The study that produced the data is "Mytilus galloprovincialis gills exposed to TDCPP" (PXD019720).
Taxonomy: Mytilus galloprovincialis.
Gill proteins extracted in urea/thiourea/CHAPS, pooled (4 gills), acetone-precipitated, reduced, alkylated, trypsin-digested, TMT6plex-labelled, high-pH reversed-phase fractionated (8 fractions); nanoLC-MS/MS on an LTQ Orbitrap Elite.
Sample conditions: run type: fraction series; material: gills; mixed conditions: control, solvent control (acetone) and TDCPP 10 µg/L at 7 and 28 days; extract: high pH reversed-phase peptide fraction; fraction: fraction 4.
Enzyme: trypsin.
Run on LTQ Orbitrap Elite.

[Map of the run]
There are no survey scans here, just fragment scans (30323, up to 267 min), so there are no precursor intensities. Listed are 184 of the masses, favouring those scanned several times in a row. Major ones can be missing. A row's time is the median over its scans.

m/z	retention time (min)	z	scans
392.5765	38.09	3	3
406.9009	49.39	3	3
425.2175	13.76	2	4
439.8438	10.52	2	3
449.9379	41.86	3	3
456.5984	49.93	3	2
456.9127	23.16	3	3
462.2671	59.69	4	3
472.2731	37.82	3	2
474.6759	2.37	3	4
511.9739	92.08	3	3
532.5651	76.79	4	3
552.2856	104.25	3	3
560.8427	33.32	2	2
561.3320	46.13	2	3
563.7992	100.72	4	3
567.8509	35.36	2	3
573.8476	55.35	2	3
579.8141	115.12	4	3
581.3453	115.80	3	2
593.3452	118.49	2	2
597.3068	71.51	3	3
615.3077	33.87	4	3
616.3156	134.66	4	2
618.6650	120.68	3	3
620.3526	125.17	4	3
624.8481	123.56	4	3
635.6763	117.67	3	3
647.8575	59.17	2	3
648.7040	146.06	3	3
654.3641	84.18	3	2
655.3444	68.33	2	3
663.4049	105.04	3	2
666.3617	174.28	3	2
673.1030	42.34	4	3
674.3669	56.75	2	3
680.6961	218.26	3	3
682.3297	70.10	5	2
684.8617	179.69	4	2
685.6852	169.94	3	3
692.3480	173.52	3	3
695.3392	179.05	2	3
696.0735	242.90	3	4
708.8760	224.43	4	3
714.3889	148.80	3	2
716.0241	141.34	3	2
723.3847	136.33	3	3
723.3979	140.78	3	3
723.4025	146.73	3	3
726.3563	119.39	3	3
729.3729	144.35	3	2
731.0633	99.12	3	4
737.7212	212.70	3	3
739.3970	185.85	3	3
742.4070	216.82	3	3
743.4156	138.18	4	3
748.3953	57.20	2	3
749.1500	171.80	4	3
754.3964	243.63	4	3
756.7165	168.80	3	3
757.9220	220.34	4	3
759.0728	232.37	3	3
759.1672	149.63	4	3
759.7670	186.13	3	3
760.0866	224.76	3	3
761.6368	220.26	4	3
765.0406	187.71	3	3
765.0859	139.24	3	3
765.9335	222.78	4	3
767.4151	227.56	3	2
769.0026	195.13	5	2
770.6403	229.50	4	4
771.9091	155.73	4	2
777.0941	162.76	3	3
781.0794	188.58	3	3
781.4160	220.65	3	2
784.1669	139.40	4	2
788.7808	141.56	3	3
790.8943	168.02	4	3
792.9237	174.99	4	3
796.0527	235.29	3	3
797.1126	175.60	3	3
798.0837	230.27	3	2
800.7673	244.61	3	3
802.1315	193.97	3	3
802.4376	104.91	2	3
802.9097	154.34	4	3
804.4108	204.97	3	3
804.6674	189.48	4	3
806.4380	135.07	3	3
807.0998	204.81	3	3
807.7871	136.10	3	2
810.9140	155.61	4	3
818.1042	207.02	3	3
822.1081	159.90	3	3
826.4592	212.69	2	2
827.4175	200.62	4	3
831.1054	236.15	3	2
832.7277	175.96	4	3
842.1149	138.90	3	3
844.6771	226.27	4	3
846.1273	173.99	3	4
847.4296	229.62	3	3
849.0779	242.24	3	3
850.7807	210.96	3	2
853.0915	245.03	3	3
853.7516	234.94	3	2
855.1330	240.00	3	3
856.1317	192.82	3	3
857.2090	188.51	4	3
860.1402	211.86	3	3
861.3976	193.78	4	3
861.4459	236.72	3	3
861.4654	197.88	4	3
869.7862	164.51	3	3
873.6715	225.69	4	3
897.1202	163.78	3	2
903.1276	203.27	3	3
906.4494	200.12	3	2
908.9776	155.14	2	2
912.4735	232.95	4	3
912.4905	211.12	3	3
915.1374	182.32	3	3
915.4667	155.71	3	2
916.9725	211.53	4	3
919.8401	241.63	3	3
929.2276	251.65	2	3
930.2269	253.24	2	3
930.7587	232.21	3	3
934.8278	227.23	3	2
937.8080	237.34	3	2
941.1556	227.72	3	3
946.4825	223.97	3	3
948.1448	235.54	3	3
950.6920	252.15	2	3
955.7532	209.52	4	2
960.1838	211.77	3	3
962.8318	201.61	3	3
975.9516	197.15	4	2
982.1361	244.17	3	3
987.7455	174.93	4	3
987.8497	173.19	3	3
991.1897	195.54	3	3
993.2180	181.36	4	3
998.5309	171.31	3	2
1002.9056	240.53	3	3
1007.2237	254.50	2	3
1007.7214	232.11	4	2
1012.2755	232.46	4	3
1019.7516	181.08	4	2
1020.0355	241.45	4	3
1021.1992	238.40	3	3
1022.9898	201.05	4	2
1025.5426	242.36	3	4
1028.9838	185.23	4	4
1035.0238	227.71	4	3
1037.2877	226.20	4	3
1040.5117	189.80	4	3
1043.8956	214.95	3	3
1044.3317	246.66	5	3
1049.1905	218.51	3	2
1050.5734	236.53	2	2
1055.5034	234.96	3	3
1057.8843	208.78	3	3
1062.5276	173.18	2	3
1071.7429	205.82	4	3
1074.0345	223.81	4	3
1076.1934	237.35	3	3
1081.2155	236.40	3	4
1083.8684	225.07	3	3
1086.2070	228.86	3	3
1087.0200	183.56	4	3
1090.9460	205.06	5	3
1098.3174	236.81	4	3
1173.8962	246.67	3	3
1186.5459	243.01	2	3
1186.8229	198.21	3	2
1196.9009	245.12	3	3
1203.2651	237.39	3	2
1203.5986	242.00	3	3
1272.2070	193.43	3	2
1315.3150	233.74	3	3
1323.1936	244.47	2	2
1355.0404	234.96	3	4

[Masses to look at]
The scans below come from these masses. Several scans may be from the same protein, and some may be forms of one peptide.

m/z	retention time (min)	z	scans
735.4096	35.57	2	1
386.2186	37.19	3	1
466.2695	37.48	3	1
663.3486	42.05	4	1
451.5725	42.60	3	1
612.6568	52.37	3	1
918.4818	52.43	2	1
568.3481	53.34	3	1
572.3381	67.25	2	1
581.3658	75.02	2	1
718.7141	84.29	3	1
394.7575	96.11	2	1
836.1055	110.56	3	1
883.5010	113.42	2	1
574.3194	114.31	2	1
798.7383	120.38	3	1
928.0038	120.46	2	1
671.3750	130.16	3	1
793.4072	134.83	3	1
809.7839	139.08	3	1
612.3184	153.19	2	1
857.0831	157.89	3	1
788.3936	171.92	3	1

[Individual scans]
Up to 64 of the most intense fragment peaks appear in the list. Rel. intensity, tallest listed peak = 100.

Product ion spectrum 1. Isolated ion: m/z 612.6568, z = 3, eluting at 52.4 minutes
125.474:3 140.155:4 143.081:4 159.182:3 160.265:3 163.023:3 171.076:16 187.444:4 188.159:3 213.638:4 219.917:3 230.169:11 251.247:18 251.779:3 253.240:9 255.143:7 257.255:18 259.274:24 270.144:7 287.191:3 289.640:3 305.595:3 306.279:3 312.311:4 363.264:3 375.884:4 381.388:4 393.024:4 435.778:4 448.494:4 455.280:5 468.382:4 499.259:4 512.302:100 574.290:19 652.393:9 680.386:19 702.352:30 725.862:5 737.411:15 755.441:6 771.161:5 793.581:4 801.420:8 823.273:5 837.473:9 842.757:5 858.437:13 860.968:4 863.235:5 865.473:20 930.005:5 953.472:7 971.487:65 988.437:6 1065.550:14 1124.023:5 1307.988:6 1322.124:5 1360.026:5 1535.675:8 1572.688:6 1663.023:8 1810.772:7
Peptide: (tmt)-GPAGPAGQP(ox)GVQGTSGPR, 90%
Source protein: Collagen, type V/XI/XXIV/XXVII, alpha (MGAL_10B040765, A0A8B6G747)
Assignments: internal P(ox)G-28 = 143.081, internal P(ox)G = 171.076, intact tag = 230.169, y2-17 = 255.143, internal P(ox)GV = 270.144, b1 = 287.191, b3 = 455.280, y5-18 = 499.259, b4 = 512.302, y6 = 574.290, a6 = 652.393, b6 = 680.386, y7 = 702.352, b7 = 737.411, y8 = 801.420, a8 = 837.473, y9 = 858.437, b8 = 865.473, y10-18 = 953.472, y10 = 971.487

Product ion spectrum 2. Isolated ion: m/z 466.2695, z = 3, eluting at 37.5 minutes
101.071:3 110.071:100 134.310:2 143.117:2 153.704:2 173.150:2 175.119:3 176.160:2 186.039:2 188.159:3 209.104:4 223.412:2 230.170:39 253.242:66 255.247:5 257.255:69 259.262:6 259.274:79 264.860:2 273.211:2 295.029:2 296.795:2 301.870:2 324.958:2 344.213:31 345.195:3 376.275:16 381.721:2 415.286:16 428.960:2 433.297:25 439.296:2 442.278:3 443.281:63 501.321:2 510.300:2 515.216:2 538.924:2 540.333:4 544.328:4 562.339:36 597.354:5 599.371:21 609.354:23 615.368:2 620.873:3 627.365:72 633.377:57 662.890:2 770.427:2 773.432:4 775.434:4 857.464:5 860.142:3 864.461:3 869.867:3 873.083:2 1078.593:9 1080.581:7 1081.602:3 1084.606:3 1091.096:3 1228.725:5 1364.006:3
Peptide: (tmt)-NVPSHAEGK(tmt), 99%
Source protein: Uncharacterized protein (MGAL_10B086313, A0A8B6H7L9)
Assignments: imm(H) = 110.071, internal HA = 209.104, intact tag = 230.170, b1 = 344.213, y1 = 376.275, a2 = 415.286, y2 = 433.297, b2 = 443.281, b3 = 540.333, y3-18 = 544.328, y3 = 562.339, a4 = 599.371, b4-18 = 609.354, y4-18 = 615.368, b4 = 627.365, y4 = 633.377, y5 = 770.427, y6 = 857.464

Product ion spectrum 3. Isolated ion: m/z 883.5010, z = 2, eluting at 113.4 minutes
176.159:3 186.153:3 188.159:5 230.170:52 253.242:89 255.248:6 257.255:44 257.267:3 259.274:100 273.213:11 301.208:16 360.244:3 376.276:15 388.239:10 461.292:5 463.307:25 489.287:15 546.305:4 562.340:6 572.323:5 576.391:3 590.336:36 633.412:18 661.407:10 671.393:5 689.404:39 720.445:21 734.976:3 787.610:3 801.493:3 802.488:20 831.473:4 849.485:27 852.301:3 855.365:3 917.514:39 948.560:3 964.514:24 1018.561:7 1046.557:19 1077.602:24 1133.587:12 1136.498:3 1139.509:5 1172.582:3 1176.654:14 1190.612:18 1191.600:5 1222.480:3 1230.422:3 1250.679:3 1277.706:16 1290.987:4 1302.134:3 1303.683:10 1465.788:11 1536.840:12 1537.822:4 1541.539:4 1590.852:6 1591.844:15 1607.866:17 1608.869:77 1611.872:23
Peptide: (tmt)-ASTTVLDESGISK(tmt), 99%
Source protein: Actin-modulator (MGAL_10B082711, A0A8B6HGI4)
Assignments: intact tag = 230.170, a1 = 273.213, b1 = 301.208, a2 = 360.244, y1 = 376.276, b2 = 388.239, a3 = 461.292, y2 = 463.307, b3 = 489.287, a4 = 562.340, b4-18 = 572.323, y3 = 576.391, b4 = 590.336, y4 = 633.412, a5 = 661.407, b5-18 = 671.393, b5 = 689.404, y5 = 720.445, b6 = 802.488, y6-18 = 831.473, y6 = 849.485, b7 = 917.514, y7 = 964.514, a8 = 1018.561, b8 = 1046.557, y8 = 1077.602, b9 = 1133.587, b10 = 1190.612, y10 = 1277.706, b11 = 1303.683, y12 = 1465.788

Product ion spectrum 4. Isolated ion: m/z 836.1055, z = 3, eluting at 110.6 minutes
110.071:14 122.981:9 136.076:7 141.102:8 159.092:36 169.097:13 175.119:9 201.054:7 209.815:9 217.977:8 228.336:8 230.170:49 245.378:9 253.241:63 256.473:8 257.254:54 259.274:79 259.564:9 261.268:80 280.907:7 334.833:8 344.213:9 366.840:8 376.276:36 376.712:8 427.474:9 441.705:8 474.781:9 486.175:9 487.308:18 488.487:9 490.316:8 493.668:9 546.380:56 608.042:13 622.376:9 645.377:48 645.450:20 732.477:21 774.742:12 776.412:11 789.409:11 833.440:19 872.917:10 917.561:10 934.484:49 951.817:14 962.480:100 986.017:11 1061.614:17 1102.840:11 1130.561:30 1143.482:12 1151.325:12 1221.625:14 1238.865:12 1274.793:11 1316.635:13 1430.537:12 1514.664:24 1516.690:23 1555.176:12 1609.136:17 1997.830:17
Peptide: K(tmt)ESAMGEPAWEGSGQSVGLK(tmt), 99%
Source protein: Actin-modulator (MGAL_10B082711, A0A8B6HGI4)
Assignments: imm(W) = 159.092, intact tag = 230.170, y1 = 376.276, b2 = 487.308, y3 = 546.380, b4 = 645.377, y4 = 645.450, y5 = 732.477, b5 = 776.412, b6 = 833.440, y7 = 917.561, a7 = 934.484, b7 = 962.480, y9 = 1061.614, b9 = 1130.561, b10 = 1316.635

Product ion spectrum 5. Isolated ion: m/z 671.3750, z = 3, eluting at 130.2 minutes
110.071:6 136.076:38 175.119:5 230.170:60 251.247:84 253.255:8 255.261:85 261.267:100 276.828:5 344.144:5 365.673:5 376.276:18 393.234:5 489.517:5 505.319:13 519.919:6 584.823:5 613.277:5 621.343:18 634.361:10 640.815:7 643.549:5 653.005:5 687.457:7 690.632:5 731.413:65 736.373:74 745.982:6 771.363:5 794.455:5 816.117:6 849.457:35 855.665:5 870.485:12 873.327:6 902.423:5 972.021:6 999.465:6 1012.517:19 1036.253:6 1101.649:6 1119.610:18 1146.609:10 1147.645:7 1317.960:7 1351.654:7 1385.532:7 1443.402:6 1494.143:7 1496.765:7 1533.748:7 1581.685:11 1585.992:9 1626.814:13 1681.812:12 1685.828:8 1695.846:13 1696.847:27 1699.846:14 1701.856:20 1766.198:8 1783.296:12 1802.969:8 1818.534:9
Peptide: (tmt)-YIDDIYLRPEEK(tmt), 99%
Source protein: Uncharacterized protein (MGAL_10B000006, A0A8B6E8L3)
Assignments: imm(Y) = 136.076, intact tag = 230.170, internal IDD = 344.144, y1 = 376.276, b1 = 393.234, y2 = 505.319, b3 = 621.343, y3 = 634.361, y4 = 731.413, b4 = 736.373, b5 = 849.457, y5-17 = 870.485, b6 = 1012.517

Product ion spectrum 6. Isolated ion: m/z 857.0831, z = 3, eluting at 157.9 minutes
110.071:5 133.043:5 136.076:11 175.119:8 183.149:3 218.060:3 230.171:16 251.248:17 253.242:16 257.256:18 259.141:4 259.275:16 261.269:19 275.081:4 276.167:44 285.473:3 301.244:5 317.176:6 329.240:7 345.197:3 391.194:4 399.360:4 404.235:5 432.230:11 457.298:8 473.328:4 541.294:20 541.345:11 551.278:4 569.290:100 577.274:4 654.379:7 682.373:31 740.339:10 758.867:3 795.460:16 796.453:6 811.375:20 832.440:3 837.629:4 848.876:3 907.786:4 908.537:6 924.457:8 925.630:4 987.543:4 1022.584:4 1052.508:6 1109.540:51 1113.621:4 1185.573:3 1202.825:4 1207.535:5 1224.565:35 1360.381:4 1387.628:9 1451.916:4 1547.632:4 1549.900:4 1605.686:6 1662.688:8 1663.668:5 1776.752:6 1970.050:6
Peptide: (tmt)-DSHILLGGC(cam)YN(deam)GQIAYWDTR, 99%
Source protein: Dynein intermediate chain 2, axonemal (MGAL_10B003073, A0A8B6HJV7)
Assignments: imm(H) = 110.071, imm(C(cam)) = 133.043, imm(Y) = 136.076, y1 = 175.119, internal GC(cam) = 218.060, intact tag = 230.171, y2-17 = 259.141, internal GGC(cam) = 275.081, y2 = 276.167, b1 = 345.197, y3 = 391.194, a2 = 404.235, b2 = 432.230, a3 = 541.294, b3-18 = 551.278, b3 = 569.290, y4 = 577.274, a4 = 654.379, b4 = 682.373, y5 = 740.339, b5 = 795.460, y6 = 811.375, b6 = 908.537, y7 = 924.457, b8 = 1022.584, y8 = 1052.508, y9 = 1109.540, y10-17 = 1207.535, y10 = 1224.565, y11 = 1387.628

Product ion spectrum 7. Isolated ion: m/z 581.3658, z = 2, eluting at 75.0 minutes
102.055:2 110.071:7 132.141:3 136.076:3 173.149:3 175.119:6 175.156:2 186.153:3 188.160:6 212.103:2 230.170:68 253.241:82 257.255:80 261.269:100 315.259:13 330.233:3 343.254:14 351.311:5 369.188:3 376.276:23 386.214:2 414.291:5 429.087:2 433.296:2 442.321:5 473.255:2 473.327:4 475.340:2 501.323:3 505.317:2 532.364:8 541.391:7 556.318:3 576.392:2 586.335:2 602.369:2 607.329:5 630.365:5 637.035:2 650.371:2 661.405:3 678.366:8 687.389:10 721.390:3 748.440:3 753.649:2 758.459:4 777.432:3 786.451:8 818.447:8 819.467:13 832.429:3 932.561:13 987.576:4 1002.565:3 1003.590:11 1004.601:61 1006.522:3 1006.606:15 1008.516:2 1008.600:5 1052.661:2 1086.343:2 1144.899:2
Peptide: (tmt)-LASEGVK(tmt), 99%
Source protein: Arylsulfatase B (MGAL_10B003048, A0A8B6HDV2)
Assignments: imm(E) = 102.055, intact tag = 230.170, a1 = 315.259, b1 = 343.254, y1 = 376.276, b2 = 414.291, a3 = 473.327, y2 = 475.340, b3 = 501.323, y3 = 532.364, a4 = 602.369, b4 = 630.365, y4 = 661.405, b5 = 687.389, y5 = 748.440, a6 = 758.459, b6 = 786.451, y6 = 819.467

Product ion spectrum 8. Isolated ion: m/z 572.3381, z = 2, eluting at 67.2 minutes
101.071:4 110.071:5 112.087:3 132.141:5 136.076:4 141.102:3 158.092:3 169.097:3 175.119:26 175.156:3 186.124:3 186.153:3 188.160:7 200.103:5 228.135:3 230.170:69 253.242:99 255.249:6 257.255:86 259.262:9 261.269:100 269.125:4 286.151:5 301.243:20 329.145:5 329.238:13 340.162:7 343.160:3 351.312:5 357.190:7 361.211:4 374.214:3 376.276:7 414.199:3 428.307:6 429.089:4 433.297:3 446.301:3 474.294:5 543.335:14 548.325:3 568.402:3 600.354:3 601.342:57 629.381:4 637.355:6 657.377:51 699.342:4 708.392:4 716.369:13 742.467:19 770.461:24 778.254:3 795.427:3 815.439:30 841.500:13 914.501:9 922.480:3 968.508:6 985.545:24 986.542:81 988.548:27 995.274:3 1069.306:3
Peptide: (tmt)-VVDGGIAQR, 99%
Source protein: Protein scribble (MGAL_10B085492, A0A8B6F0T3)
Assignments: imm(Q) = 101.071, imm(R-17) = 112.087, y1-17 = 158.092, y1 = 175.119, internal GGI = 228.135, intact tag = 230.170, y2-17 = 286.151, a1 = 301.243, internal VDGG = 329.145, b1 = 329.238, internal DGGI = 343.160, y3-17 = 357.190, y3 = 374.214, b2 = 428.307, b3 = 543.335, b4 = 600.354, y6 = 601.342, a5 = 629.381, b5 = 657.377, y7-17 = 699.342, y7 = 716.369, a6 = 742.467, b6 = 770.461, y8 = 815.439, b7 = 841.500

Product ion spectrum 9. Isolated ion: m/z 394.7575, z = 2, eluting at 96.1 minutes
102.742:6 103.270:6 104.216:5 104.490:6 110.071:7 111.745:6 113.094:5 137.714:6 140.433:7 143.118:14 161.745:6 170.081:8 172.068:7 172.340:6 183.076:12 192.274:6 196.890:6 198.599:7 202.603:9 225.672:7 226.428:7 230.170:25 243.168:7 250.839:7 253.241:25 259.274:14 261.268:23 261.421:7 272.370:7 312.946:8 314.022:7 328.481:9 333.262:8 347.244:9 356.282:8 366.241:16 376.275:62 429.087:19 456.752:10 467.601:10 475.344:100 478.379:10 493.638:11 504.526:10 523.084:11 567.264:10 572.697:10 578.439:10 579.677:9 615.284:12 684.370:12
Peptide: unidentified

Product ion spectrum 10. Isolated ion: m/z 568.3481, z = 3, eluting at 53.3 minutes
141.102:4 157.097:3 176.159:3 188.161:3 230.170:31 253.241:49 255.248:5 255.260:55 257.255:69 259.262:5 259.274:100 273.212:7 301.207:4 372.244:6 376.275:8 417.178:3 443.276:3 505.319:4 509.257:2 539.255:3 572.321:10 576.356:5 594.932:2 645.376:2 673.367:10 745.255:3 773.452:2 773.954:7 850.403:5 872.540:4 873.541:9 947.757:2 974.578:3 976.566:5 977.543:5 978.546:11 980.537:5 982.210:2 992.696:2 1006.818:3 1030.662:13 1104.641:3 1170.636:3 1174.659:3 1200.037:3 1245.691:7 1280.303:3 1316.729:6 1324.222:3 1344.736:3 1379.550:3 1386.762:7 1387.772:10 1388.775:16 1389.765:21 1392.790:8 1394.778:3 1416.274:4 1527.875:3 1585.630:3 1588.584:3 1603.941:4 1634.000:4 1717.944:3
Peptide: (tmt)-AAAETPK(tmt)AEK(tmt), 90%
Source protein: Histone H1/5 (MGAL_10B007301, A0A8B6ETA9)
Assignments: intact tag = 230.170, a1 = 273.212, b1 = 301.207, b2 = 372.244, y1 = 376.275, b3 = 443.276, y2 = 505.319, b4 = 572.321, y3 = 576.356, a5 = 645.376, b5 = 673.367, y5 = 1030.662

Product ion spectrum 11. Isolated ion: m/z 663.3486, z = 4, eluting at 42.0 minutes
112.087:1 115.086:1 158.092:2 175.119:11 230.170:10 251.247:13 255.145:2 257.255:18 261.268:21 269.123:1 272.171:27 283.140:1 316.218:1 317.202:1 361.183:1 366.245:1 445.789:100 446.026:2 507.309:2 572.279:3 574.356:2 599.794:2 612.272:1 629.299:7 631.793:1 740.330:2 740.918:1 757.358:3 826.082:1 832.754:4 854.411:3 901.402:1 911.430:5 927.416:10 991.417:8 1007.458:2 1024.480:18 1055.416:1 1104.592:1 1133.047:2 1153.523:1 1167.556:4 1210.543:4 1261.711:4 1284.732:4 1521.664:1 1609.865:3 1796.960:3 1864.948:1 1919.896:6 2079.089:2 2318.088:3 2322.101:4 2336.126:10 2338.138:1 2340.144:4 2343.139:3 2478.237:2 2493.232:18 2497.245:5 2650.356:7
Peptide: (tmt)-SGK(tmt)PGQVGDRGEP(ox)GPQGPNGER, 75%
Source protein: Collagen, type V/XI/XXIV/XXVII, alpha (MGAL_10B040765, A0A8B6G747), if the peptide is right
Assignments: imm(R-17) = 112.087, y1-17 = 158.092, y1 = 175.119, intact tag = 230.170, internal GPN = 269.123, internal PGQ = 283.140, b1 = 317.202, y3 = 361.183, b3(2+) = 366.245, b6(2+) = 507.309, y5 = 572.279, y6-17 = 612.272, y6 = 629.299, y7-17 = 740.330, b11-17(2+) = 740.918, y7 = 757.358, b21(3+) = 826.082, y8 = 854.411, y9 = 911.430, y10-17 = 1007.458, y10 = 1024.480, y11 = 1153.523, y12 = 1210.543, b9 = 1284.732, y15-17 = 1521.664, b12-17 = 1609.865, b14 = 1796.960, y19 = 1919.896, b17 = 2079.089, precursor = 2650.356

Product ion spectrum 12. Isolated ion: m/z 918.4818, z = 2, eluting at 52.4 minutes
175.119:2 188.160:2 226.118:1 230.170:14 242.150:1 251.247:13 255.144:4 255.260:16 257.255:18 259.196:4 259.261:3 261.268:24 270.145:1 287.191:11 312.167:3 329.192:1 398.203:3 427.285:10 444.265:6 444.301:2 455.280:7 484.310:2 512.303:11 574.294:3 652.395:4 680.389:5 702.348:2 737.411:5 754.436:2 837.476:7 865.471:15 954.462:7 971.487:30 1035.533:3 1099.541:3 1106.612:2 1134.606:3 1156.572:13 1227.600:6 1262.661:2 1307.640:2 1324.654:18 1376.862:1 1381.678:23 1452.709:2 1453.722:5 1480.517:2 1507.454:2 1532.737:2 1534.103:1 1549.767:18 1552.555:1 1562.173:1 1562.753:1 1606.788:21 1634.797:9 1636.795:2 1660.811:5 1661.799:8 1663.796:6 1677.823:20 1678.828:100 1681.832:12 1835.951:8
The same neutral mass as scan 1, at another charge and at about the same time. Recurring here: scan 1's b3, b4, b6, b7, b8, y6, y7 and y10.
Peptide: (tmt)-GPAGPAGQP(ox)GVQGTSGPR, 75%
Source protein: Collagen, type V/XI/XXIV/XXVII, alpha (MGAL_10B040765, A0A8B6G747), if the peptide is right
Assignments: y1 = 175.119, internal PAG = 226.118, intact tag = 230.170, y2-17 = 255.144, a1 = 259.196, internal P(ox)GV = 270.145, b1 = 287.191, y3-17 = 312.167, y3 = 329.192, internal QP(ox)GV = 398.203, a3 = 427.285, b3 = 455.280, a4 = 484.310, b4 = 512.303, y6 = 574.294, a6 = 652.395, b6 = 680.389, y7 = 702.348, b7 = 737.411, a8 = 837.476, b8 = 865.471, y10-17 = 954.462, y10 = 971.487, b10 = 1035.533, y11 = 1099.541, a11 = 1106.612, b11 = 1134.606, y12 = 1156.572, y13 = 1227.600, b12 = 1262.661, y14-17 = 1307.640, y14 = 1324.654, y15 = 1381.678, y16 = 1452.709, y17-17 = 1532.737, y17 = 1549.767, precursor = 1835.951

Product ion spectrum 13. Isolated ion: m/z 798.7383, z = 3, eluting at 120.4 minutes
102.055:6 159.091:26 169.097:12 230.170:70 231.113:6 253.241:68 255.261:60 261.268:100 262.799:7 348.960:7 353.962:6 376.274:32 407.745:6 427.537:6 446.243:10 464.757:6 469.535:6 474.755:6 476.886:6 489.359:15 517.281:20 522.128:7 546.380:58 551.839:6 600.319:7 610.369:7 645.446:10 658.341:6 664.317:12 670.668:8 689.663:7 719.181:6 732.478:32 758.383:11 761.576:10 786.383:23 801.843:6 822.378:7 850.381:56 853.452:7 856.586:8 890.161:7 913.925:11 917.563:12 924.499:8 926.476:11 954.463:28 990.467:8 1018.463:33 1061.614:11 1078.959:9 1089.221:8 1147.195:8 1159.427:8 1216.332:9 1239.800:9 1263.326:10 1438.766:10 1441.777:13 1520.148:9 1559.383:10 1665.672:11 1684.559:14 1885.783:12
Against scan 4, this peptide measures about 112.10 Da lighter. Shared peaks include that scan's y1, y3, y4, y5, y7 and y9. Moved by the same mass: that scan's b5 to 664.317 (b4 here), b7 to 850.381 (b6 here), b9 to 1018.463 (b8 here).
Peptide: (tmt)-ESAM(ox)GEPAWEGSGQSVGLK(tmt), 99%
Source protein: Actin-modulator (MGAL_10B082711, A0A8B6HGI4)
Assignments: imm(E) = 102.055, imm(W) = 159.091, intact tag = 230.170, y1 = 376.274, b2 = 446.243, y2 = 489.359, b3 = 517.281, y3 = 546.380, b4-64 = 600.319, y4 = 645.446, b4 = 664.317, y5 = 732.478, b6-64 = 786.383, b6 = 850.381, y7 = 917.563, a8 = 990.467, b8 = 1018.463, y9 = 1061.614

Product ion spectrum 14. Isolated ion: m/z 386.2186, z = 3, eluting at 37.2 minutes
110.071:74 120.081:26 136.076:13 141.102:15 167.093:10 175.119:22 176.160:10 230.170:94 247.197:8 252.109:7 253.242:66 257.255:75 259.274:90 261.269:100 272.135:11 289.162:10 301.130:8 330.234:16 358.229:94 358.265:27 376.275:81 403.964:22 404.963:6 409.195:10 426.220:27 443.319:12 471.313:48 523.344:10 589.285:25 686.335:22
Peptide: (tmt)-QIPYHNR, 98%
Source protein: Uncharacterized protein (MGAL_10B000006, A0A8B6E8L3)
Assignments: imm(H) = 110.071, imm(Y) = 136.076, y1 = 175.119, intact tag = 230.170, y2-17 = 272.135, y2 = 289.162, a1 = 330.234, b1 = 358.229, y3-17 = 409.195, y3 = 426.220, a2 = 443.319, b2 = 471.313, y4 = 589.285, y5 = 686.335

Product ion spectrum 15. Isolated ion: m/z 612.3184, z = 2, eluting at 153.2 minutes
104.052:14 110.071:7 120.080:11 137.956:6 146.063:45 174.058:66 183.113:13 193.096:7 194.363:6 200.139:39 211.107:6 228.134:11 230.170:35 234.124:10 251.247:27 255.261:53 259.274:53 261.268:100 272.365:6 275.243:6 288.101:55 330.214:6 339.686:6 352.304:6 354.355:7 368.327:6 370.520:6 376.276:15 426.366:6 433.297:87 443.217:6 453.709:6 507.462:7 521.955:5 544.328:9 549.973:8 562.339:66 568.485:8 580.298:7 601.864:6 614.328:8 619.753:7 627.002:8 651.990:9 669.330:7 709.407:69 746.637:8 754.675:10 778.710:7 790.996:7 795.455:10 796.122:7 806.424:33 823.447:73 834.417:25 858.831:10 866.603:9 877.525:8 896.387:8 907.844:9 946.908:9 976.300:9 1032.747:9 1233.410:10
Peptide: (ac)-MNINFEGK(tmt), 99%
Source protein: L-xylulose reductase (MGAL_10B008773, A0A8B6BZB0)
Assignments: imm(M) = 104.052, imm(F) = 120.080, a1 = 146.063, b1 = 174.058, internal NI-28 = 200.139, internal NI = 228.134, intact tag = 230.170, b2 = 288.101, y1 = 376.276, y2 = 433.297, y3-18 = 544.328, y3 = 562.339, y4 = 709.407, y5-17 = 806.424, y5 = 823.447

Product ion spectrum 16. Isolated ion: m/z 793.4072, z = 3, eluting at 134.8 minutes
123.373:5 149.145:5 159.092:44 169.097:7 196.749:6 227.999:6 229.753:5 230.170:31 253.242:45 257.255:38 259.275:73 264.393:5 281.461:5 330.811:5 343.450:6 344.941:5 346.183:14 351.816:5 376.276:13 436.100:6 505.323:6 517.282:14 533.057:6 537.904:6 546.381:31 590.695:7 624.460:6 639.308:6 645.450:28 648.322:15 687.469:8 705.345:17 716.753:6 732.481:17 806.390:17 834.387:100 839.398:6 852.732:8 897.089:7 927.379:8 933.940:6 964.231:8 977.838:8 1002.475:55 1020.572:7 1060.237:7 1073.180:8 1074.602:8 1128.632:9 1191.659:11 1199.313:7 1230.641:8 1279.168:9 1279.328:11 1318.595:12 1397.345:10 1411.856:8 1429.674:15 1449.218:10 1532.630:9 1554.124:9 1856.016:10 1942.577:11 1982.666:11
Compared with scan 13, this peptide measures about 15.99 Da lighter. Recurring here: that scan's b3, y1, y3, y4 and y5. Moved by the same mass: that scan's b4 to 648.322, b6 to 834.387, b8 to 1002.475.
Peptide: (tmt)-ESAMGEPAWEGSGQSVGLK(tmt), 99%
Source protein: Actin-modulator (MGAL_10B082711, A0A8B6HGI4)
Assignments: imm(W) = 159.092, intact tag = 230.170, y1 = 376.276, b3 = 517.282, y3 = 546.381, y4 = 645.450, b4 = 648.322, b5 = 705.345, y5 = 732.481, a6 = 806.390, b6 = 834.387, b8 = 1002.475

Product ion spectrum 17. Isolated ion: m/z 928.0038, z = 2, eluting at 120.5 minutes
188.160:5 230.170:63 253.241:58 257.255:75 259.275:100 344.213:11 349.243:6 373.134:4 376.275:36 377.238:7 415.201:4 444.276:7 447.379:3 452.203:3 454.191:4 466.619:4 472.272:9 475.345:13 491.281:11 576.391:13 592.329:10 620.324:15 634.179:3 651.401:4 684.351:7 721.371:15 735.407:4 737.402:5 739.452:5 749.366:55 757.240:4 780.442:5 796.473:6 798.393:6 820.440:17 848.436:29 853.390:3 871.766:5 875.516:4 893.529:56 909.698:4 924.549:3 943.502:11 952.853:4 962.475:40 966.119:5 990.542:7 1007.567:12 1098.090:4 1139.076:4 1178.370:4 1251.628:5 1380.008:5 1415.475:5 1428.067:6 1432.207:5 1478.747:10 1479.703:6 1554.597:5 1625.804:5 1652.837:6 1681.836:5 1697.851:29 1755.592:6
Peptide: (tmt)-FNEEVNPGYTVK(tmt), 99%
Source protein: L-dopachrome isomerase (MGAL_10B021537, A0A8B6DNR8)
Assignments: intact tag = 230.170, a1 = 349.243, internal NEE = 373.134, y1 = 376.275, b1 = 377.238, y2 = 475.345, b2 = 491.281, y3 = 576.391, a3 = 592.329, b3 = 620.324, a4 = 721.371, y4 = 739.452, b4 = 749.366, y5 = 796.473, a5 = 820.440, b5 = 848.436, y6-18 = 875.516, y6 = 893.529, b6 = 962.475, y7-17 = 990.542, y7 = 1007.567
Probably mixed in: (tmt)-NQPDNIYEFGAK(tmt) (2+), giving b2 = 472.272, y4 = 651.401, b4 = 684.351, y5 = 780.442, b5 = 798.393, y6 = 943.502

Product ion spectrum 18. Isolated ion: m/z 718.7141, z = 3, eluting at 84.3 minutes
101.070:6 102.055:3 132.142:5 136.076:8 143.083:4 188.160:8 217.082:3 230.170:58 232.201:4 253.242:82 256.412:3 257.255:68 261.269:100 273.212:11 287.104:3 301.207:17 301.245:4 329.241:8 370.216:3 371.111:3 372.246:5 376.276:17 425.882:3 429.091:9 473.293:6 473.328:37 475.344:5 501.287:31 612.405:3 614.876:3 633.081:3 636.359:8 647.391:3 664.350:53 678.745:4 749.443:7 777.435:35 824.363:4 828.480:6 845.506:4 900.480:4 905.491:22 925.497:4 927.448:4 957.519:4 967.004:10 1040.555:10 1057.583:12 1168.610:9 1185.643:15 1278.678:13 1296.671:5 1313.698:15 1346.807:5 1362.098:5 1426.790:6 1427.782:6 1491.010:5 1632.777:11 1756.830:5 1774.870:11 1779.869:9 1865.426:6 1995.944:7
Peptide: (tmt)-AAEYLQQM(ox)ESERPK(tmt), 99%
Source protein: Actin-modulator (MGAL_10B082711, A0A8B6HGI4)
Assignments: imm(Q) = 101.070, imm(E) = 102.055, imm(Y) = 136.076, intact tag = 230.170, a1 = 273.212, b1 = 301.207, b2 = 372.246, y1 = 376.276, a3 = 473.293, y2 = 473.328, b3 = 501.287, y3-17 = 612.405, a4 = 636.359, b4 = 664.350, a5 = 749.443, b5 = 777.435, y5-17 = 828.480, y5 = 845.506, b6 = 905.491, y6-17 = 957.519, y7-64 = 1057.583, y8-64 = 1185.643, y9-64 = 1313.698, y10-64 = 1426.790, y10-64 M+1 = 1427.782

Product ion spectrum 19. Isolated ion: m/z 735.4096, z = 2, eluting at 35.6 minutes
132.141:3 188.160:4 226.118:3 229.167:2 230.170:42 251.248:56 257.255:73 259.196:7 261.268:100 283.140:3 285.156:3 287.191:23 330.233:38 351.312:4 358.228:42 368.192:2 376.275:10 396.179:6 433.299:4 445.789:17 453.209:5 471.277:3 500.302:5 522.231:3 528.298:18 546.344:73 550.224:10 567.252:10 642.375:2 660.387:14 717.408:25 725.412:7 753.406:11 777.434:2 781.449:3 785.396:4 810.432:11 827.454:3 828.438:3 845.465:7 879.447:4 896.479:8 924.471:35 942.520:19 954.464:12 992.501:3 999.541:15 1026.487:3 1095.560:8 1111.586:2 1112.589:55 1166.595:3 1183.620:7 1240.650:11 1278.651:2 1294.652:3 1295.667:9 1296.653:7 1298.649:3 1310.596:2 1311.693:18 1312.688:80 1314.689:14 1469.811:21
Peptide: (tmt)-GAP(ox)GPQGNP(ox)GK(tmt), 90%
Source protein: Collagen, type V/XI/XXIV/XXVII, alpha (MGAL_10B040765, A0A8B6G747)
Assignments: internal PQ = 226.118, intact tag = 230.170, a1 = 259.196, internal GPQ = 283.140, b1 = 287.191, a2 = 330.233, b2 = 358.228, y1 = 376.275, y2 = 433.299, internal P(ox)GPQG = 453.209, b3 = 471.277, a4 = 500.302, b4 = 528.298, y3 = 546.344, internal P(ox)GPQGN = 567.252, y4-18 = 642.375, y4 = 660.387, y5 = 717.408, a6 = 725.412, b6 = 753.406, b7 = 810.432, y6-17 = 828.438, y6 = 845.465, a8 = 896.479, b8 = 924.471, y7 = 942.520, y8 = 999.541, y9-17 = 1095.560, y9 = 1112.589, y10-17 = 1166.595, y10 = 1183.620, precursor = 1469.811

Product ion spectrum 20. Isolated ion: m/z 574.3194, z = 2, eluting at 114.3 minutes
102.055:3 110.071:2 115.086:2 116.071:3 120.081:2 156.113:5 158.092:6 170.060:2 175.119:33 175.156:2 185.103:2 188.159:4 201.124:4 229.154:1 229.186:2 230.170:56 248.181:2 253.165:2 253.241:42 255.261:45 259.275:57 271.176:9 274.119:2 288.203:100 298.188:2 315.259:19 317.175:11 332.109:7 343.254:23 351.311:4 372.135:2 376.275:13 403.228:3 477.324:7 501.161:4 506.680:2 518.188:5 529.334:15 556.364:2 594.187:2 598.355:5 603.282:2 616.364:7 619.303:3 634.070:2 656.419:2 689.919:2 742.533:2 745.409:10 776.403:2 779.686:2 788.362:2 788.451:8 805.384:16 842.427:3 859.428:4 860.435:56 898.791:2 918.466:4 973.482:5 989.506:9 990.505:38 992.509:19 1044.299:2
Peptide: (tmt)-IWSEDIR, 99%
Source protein: Dynein intermediate chain 2, axonemal (MGAL_10B003073, A0A8B6HJV7)
Assignments: imm(E) = 102.055, y1-17 = 158.092, y1 = 175.119, intact tag = 230.170, y2-17 = 271.176, internal WS = 274.119, y2 = 288.203, a1 = 315.259, internal SED = 332.109, b1 = 343.254, y3 = 403.228, internal WSED = 518.188, b2 = 529.334, b3-18 = 598.355, b3 = 616.364, y5 = 619.303, b4 = 745.409, y6-17 = 788.362, y6 = 805.384, b5-18 = 842.427, b5 = 860.435

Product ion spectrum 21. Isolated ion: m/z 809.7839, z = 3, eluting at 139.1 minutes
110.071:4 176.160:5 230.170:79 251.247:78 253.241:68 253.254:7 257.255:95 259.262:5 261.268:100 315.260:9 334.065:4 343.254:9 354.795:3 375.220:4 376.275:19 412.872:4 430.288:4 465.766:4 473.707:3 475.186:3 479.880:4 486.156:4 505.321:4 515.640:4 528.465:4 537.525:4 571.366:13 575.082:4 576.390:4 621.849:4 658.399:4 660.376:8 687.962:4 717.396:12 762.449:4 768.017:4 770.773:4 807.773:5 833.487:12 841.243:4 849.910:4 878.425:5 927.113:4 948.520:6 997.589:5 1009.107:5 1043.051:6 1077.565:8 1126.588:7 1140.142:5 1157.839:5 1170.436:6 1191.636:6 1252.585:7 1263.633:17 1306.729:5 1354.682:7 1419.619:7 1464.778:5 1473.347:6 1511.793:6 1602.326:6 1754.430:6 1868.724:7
Peptide: (tmt)-ISTEFK(tmt)WEDAGETVK(tmt), 90%
Source protein: 5'-AMP-activated protein kinase subunit beta-1 (MGAL_10B085667, A0A8B6BQ82)
Assignments: intact tag = 230.170, a1 = 315.260, b1 = 343.254, y1 = 376.275, b2 = 430.288, y7-18(2+) = 465.766, y3 = 576.390, b4 = 660.376, y5 = 762.449, y6 = 833.487, y7 = 948.520, y14(2+) = 1043.051, y8 = 1077.565, y9 = 1263.633

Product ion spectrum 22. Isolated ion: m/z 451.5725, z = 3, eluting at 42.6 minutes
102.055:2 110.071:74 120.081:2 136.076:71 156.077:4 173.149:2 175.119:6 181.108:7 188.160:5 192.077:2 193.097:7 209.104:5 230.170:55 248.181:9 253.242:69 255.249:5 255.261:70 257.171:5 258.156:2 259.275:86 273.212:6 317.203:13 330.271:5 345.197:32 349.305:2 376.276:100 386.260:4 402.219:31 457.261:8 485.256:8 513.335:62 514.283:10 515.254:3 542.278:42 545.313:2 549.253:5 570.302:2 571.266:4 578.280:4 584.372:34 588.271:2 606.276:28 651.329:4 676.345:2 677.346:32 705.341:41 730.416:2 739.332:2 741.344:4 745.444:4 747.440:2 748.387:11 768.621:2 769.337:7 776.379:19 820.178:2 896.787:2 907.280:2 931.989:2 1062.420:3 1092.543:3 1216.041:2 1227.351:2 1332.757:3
Peptide: (tmt)-N(deam)GM(ox)GYAHK(tmt), 99%
Source protein: Actin-modulator (MGAL_10B082711, A0A8B6HGI4)
Assignments: imm(H) = 110.071, imm(Y) = 136.076, internal AH-28 = 181.108, internal AH = 209.104, intact tag = 230.170, y2(2+) = 257.171, a1 = 317.203, b1 = 345.197, y1 = 376.276, b2 = 402.219, b3-64 = 485.256, y2 = 513.335, b4-64 = 542.278, b3 = 549.253, a4 = 578.280, y3 = 584.372, b4-18 = 588.271, b4 = 606.276, b5-64 = 705.341, y4-17 = 730.416, a5 = 741.344, y4 = 747.440, b5 = 769.337, b6-64 = 776.379

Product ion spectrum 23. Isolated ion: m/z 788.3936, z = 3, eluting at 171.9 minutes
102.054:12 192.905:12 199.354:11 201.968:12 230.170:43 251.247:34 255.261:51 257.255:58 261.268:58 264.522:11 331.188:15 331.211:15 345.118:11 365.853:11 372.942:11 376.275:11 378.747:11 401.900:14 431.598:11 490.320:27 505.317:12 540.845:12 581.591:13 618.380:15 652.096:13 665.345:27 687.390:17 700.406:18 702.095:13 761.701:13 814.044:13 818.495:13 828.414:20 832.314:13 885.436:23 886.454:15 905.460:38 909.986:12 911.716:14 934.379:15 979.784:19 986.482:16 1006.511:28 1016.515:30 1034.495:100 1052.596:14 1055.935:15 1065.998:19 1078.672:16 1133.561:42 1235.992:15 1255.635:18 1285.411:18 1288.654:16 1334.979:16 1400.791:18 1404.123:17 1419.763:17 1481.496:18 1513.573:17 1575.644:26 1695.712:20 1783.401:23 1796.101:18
Peptide: (tmt)-FLQDGDEVIMTGYC(cam)EK(tmt), 99%
Source protein: Fumarylacetoacetase (MGAL_10B012253, A0A8B6HBA9)
Assignments: imm(E) = 102.054, intact tag = 230.170, y1 = 376.275, b2 = 490.320, y2 = 505.317, b3 = 618.380, y3 = 665.345, y4 = 828.414, y5 = 885.436, b6 = 905.460, y6 = 986.482, b7 = 1034.495, b8 = 1133.561

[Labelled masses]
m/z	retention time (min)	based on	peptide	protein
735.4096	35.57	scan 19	(tmt)-GAP(ox)GPQGNP(ox)GK(tmt)	Collagen, type V/XI/XXIV/XXVII, alpha (A0A8B6G747)
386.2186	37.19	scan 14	(tmt)-QIPYHNR	Uncharacterized protein (A0A8B6E8L3)
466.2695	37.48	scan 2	(tmt)-NVPSHAEGK(tmt)	Uncharacterized protein (A0A8B6H7L9)
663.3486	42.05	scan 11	(tmt)-SGK(tmt)PGQVGDRGEP(ox)GPQGPNGER (uncertain)	Collagen, type V/XI/XXIV/XXVII, alpha (A0A8B6G747), if the peptide is right
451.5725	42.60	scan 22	(tmt)-N(deam)GM(ox)GYAHK(tmt)	Actin-modulator (A0A8B6HGI4)
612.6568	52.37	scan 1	(tmt)-GPAGPAGQP(ox)GVQGTSGPR	Collagen, type V/XI/XXIV/XXVII, alpha (A0A8B6G747)
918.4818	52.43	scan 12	(tmt)-GPAGPAGQP(ox)GVQGTSGPR (uncertain)	Collagen, type V/XI/XXIV/XXVII, alpha (A0A8B6G747), if the peptide is right
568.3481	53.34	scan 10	(tmt)-AAAETPK(tmt)AEK(tmt)	Histone H1/5 (A0A8B6ETA9)
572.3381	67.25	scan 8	(tmt)-VVDGGIAQR	Protein scribble (A0A8B6F0T3)
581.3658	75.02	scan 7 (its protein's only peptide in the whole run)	(tmt)-LASEGVK(tmt)	Arylsulfatase B (A0A8B6HDV2) (rests on one peptide)
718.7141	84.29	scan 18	(tmt)-AAEYLQQM(ox)ESERPK(tmt)	Actin-modulator (A0A8B6HGI4)
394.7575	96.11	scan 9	no label	-
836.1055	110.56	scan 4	K(tmt)ESAMGEPAWEGSGQSVGLK(tmt)	Actin-modulator (A0A8B6HGI4)
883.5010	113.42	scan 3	(tmt)-ASTTVLDESGISK(tmt)	Actin-modulator (A0A8B6HGI4)
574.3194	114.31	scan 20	(tmt)-IWSEDIR	Dynein intermediate chain 2, axonemal (A0A8B6HJV7)
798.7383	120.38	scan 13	(tmt)-ESAM(ox)GEPAWEGSGQSVGLK(tmt)	Actin-modulator (A0A8B6HGI4)
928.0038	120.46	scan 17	(tmt)-FNEEVNPGYTVK(tmt)	L-dopachrome isomerase (A0A8B6DNR8)
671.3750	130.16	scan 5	(tmt)-YIDDIYLRPEEK(tmt)	Uncharacterized protein (A0A8B6E8L3)
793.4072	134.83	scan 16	(tmt)-ESAMGEPAWEGSGQSVGLK(tmt)	Actin-modulator (A0A8B6HGI4)
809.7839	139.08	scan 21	(tmt)-ISTEFK(tmt)WEDAGETVK(tmt)	5'-AMP-activated protein kinase subunit beta-1 (A0A8B6BQ82)
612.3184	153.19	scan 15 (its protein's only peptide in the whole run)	(ac)-MNINFEGK(tmt)	L-xylulose reductase (A0A8B6BZB0) (rests on one peptide)
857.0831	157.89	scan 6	(tmt)-DSHILLGGC(cam)YN(deam)GQIAYWDTR	Dynein intermediate chain 2, axonemal (A0A8B6HJV7)
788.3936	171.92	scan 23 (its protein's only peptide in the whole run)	(tmt)-FLQDGDEVIMTGYC(cam)EK(tmt)	Fumarylacetoacetase (A0A8B6HBA9) (rests on one peptide)

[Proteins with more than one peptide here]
- Scans 1 and 19: 2 peptides of Collagen, type V/XI/XXIV/XXVII, alpha (MGAL_10B040765, A0A8B6G747). These scans cover residues 313-323 and 1138-1155 of its 1179 residues. Scans 11 and 12 may belong here too.
- Scans 3, 4, 13, 16, 18 and 22: 5 peptides of Actin-modulator (MGAL_10B082711, A0A8B6HGI4). These scans cover residues 30-49, 220-246 and 330-337 of its 367 residues.
- Scans 5 and 14: 2 peptides of Uncharacterized protein (MGAL_10B000006, A0A8B6E8L3). These scans cover residues 64-70 and 140-151 of its 429 residues.
- Scans 6 and 20: 2 peptides of Dynein intermediate chain 2, axonemal (MGAL_10B003073, A0A8B6HJV7). These scans cover residues 227-246 and 389-395 of its 614 residues.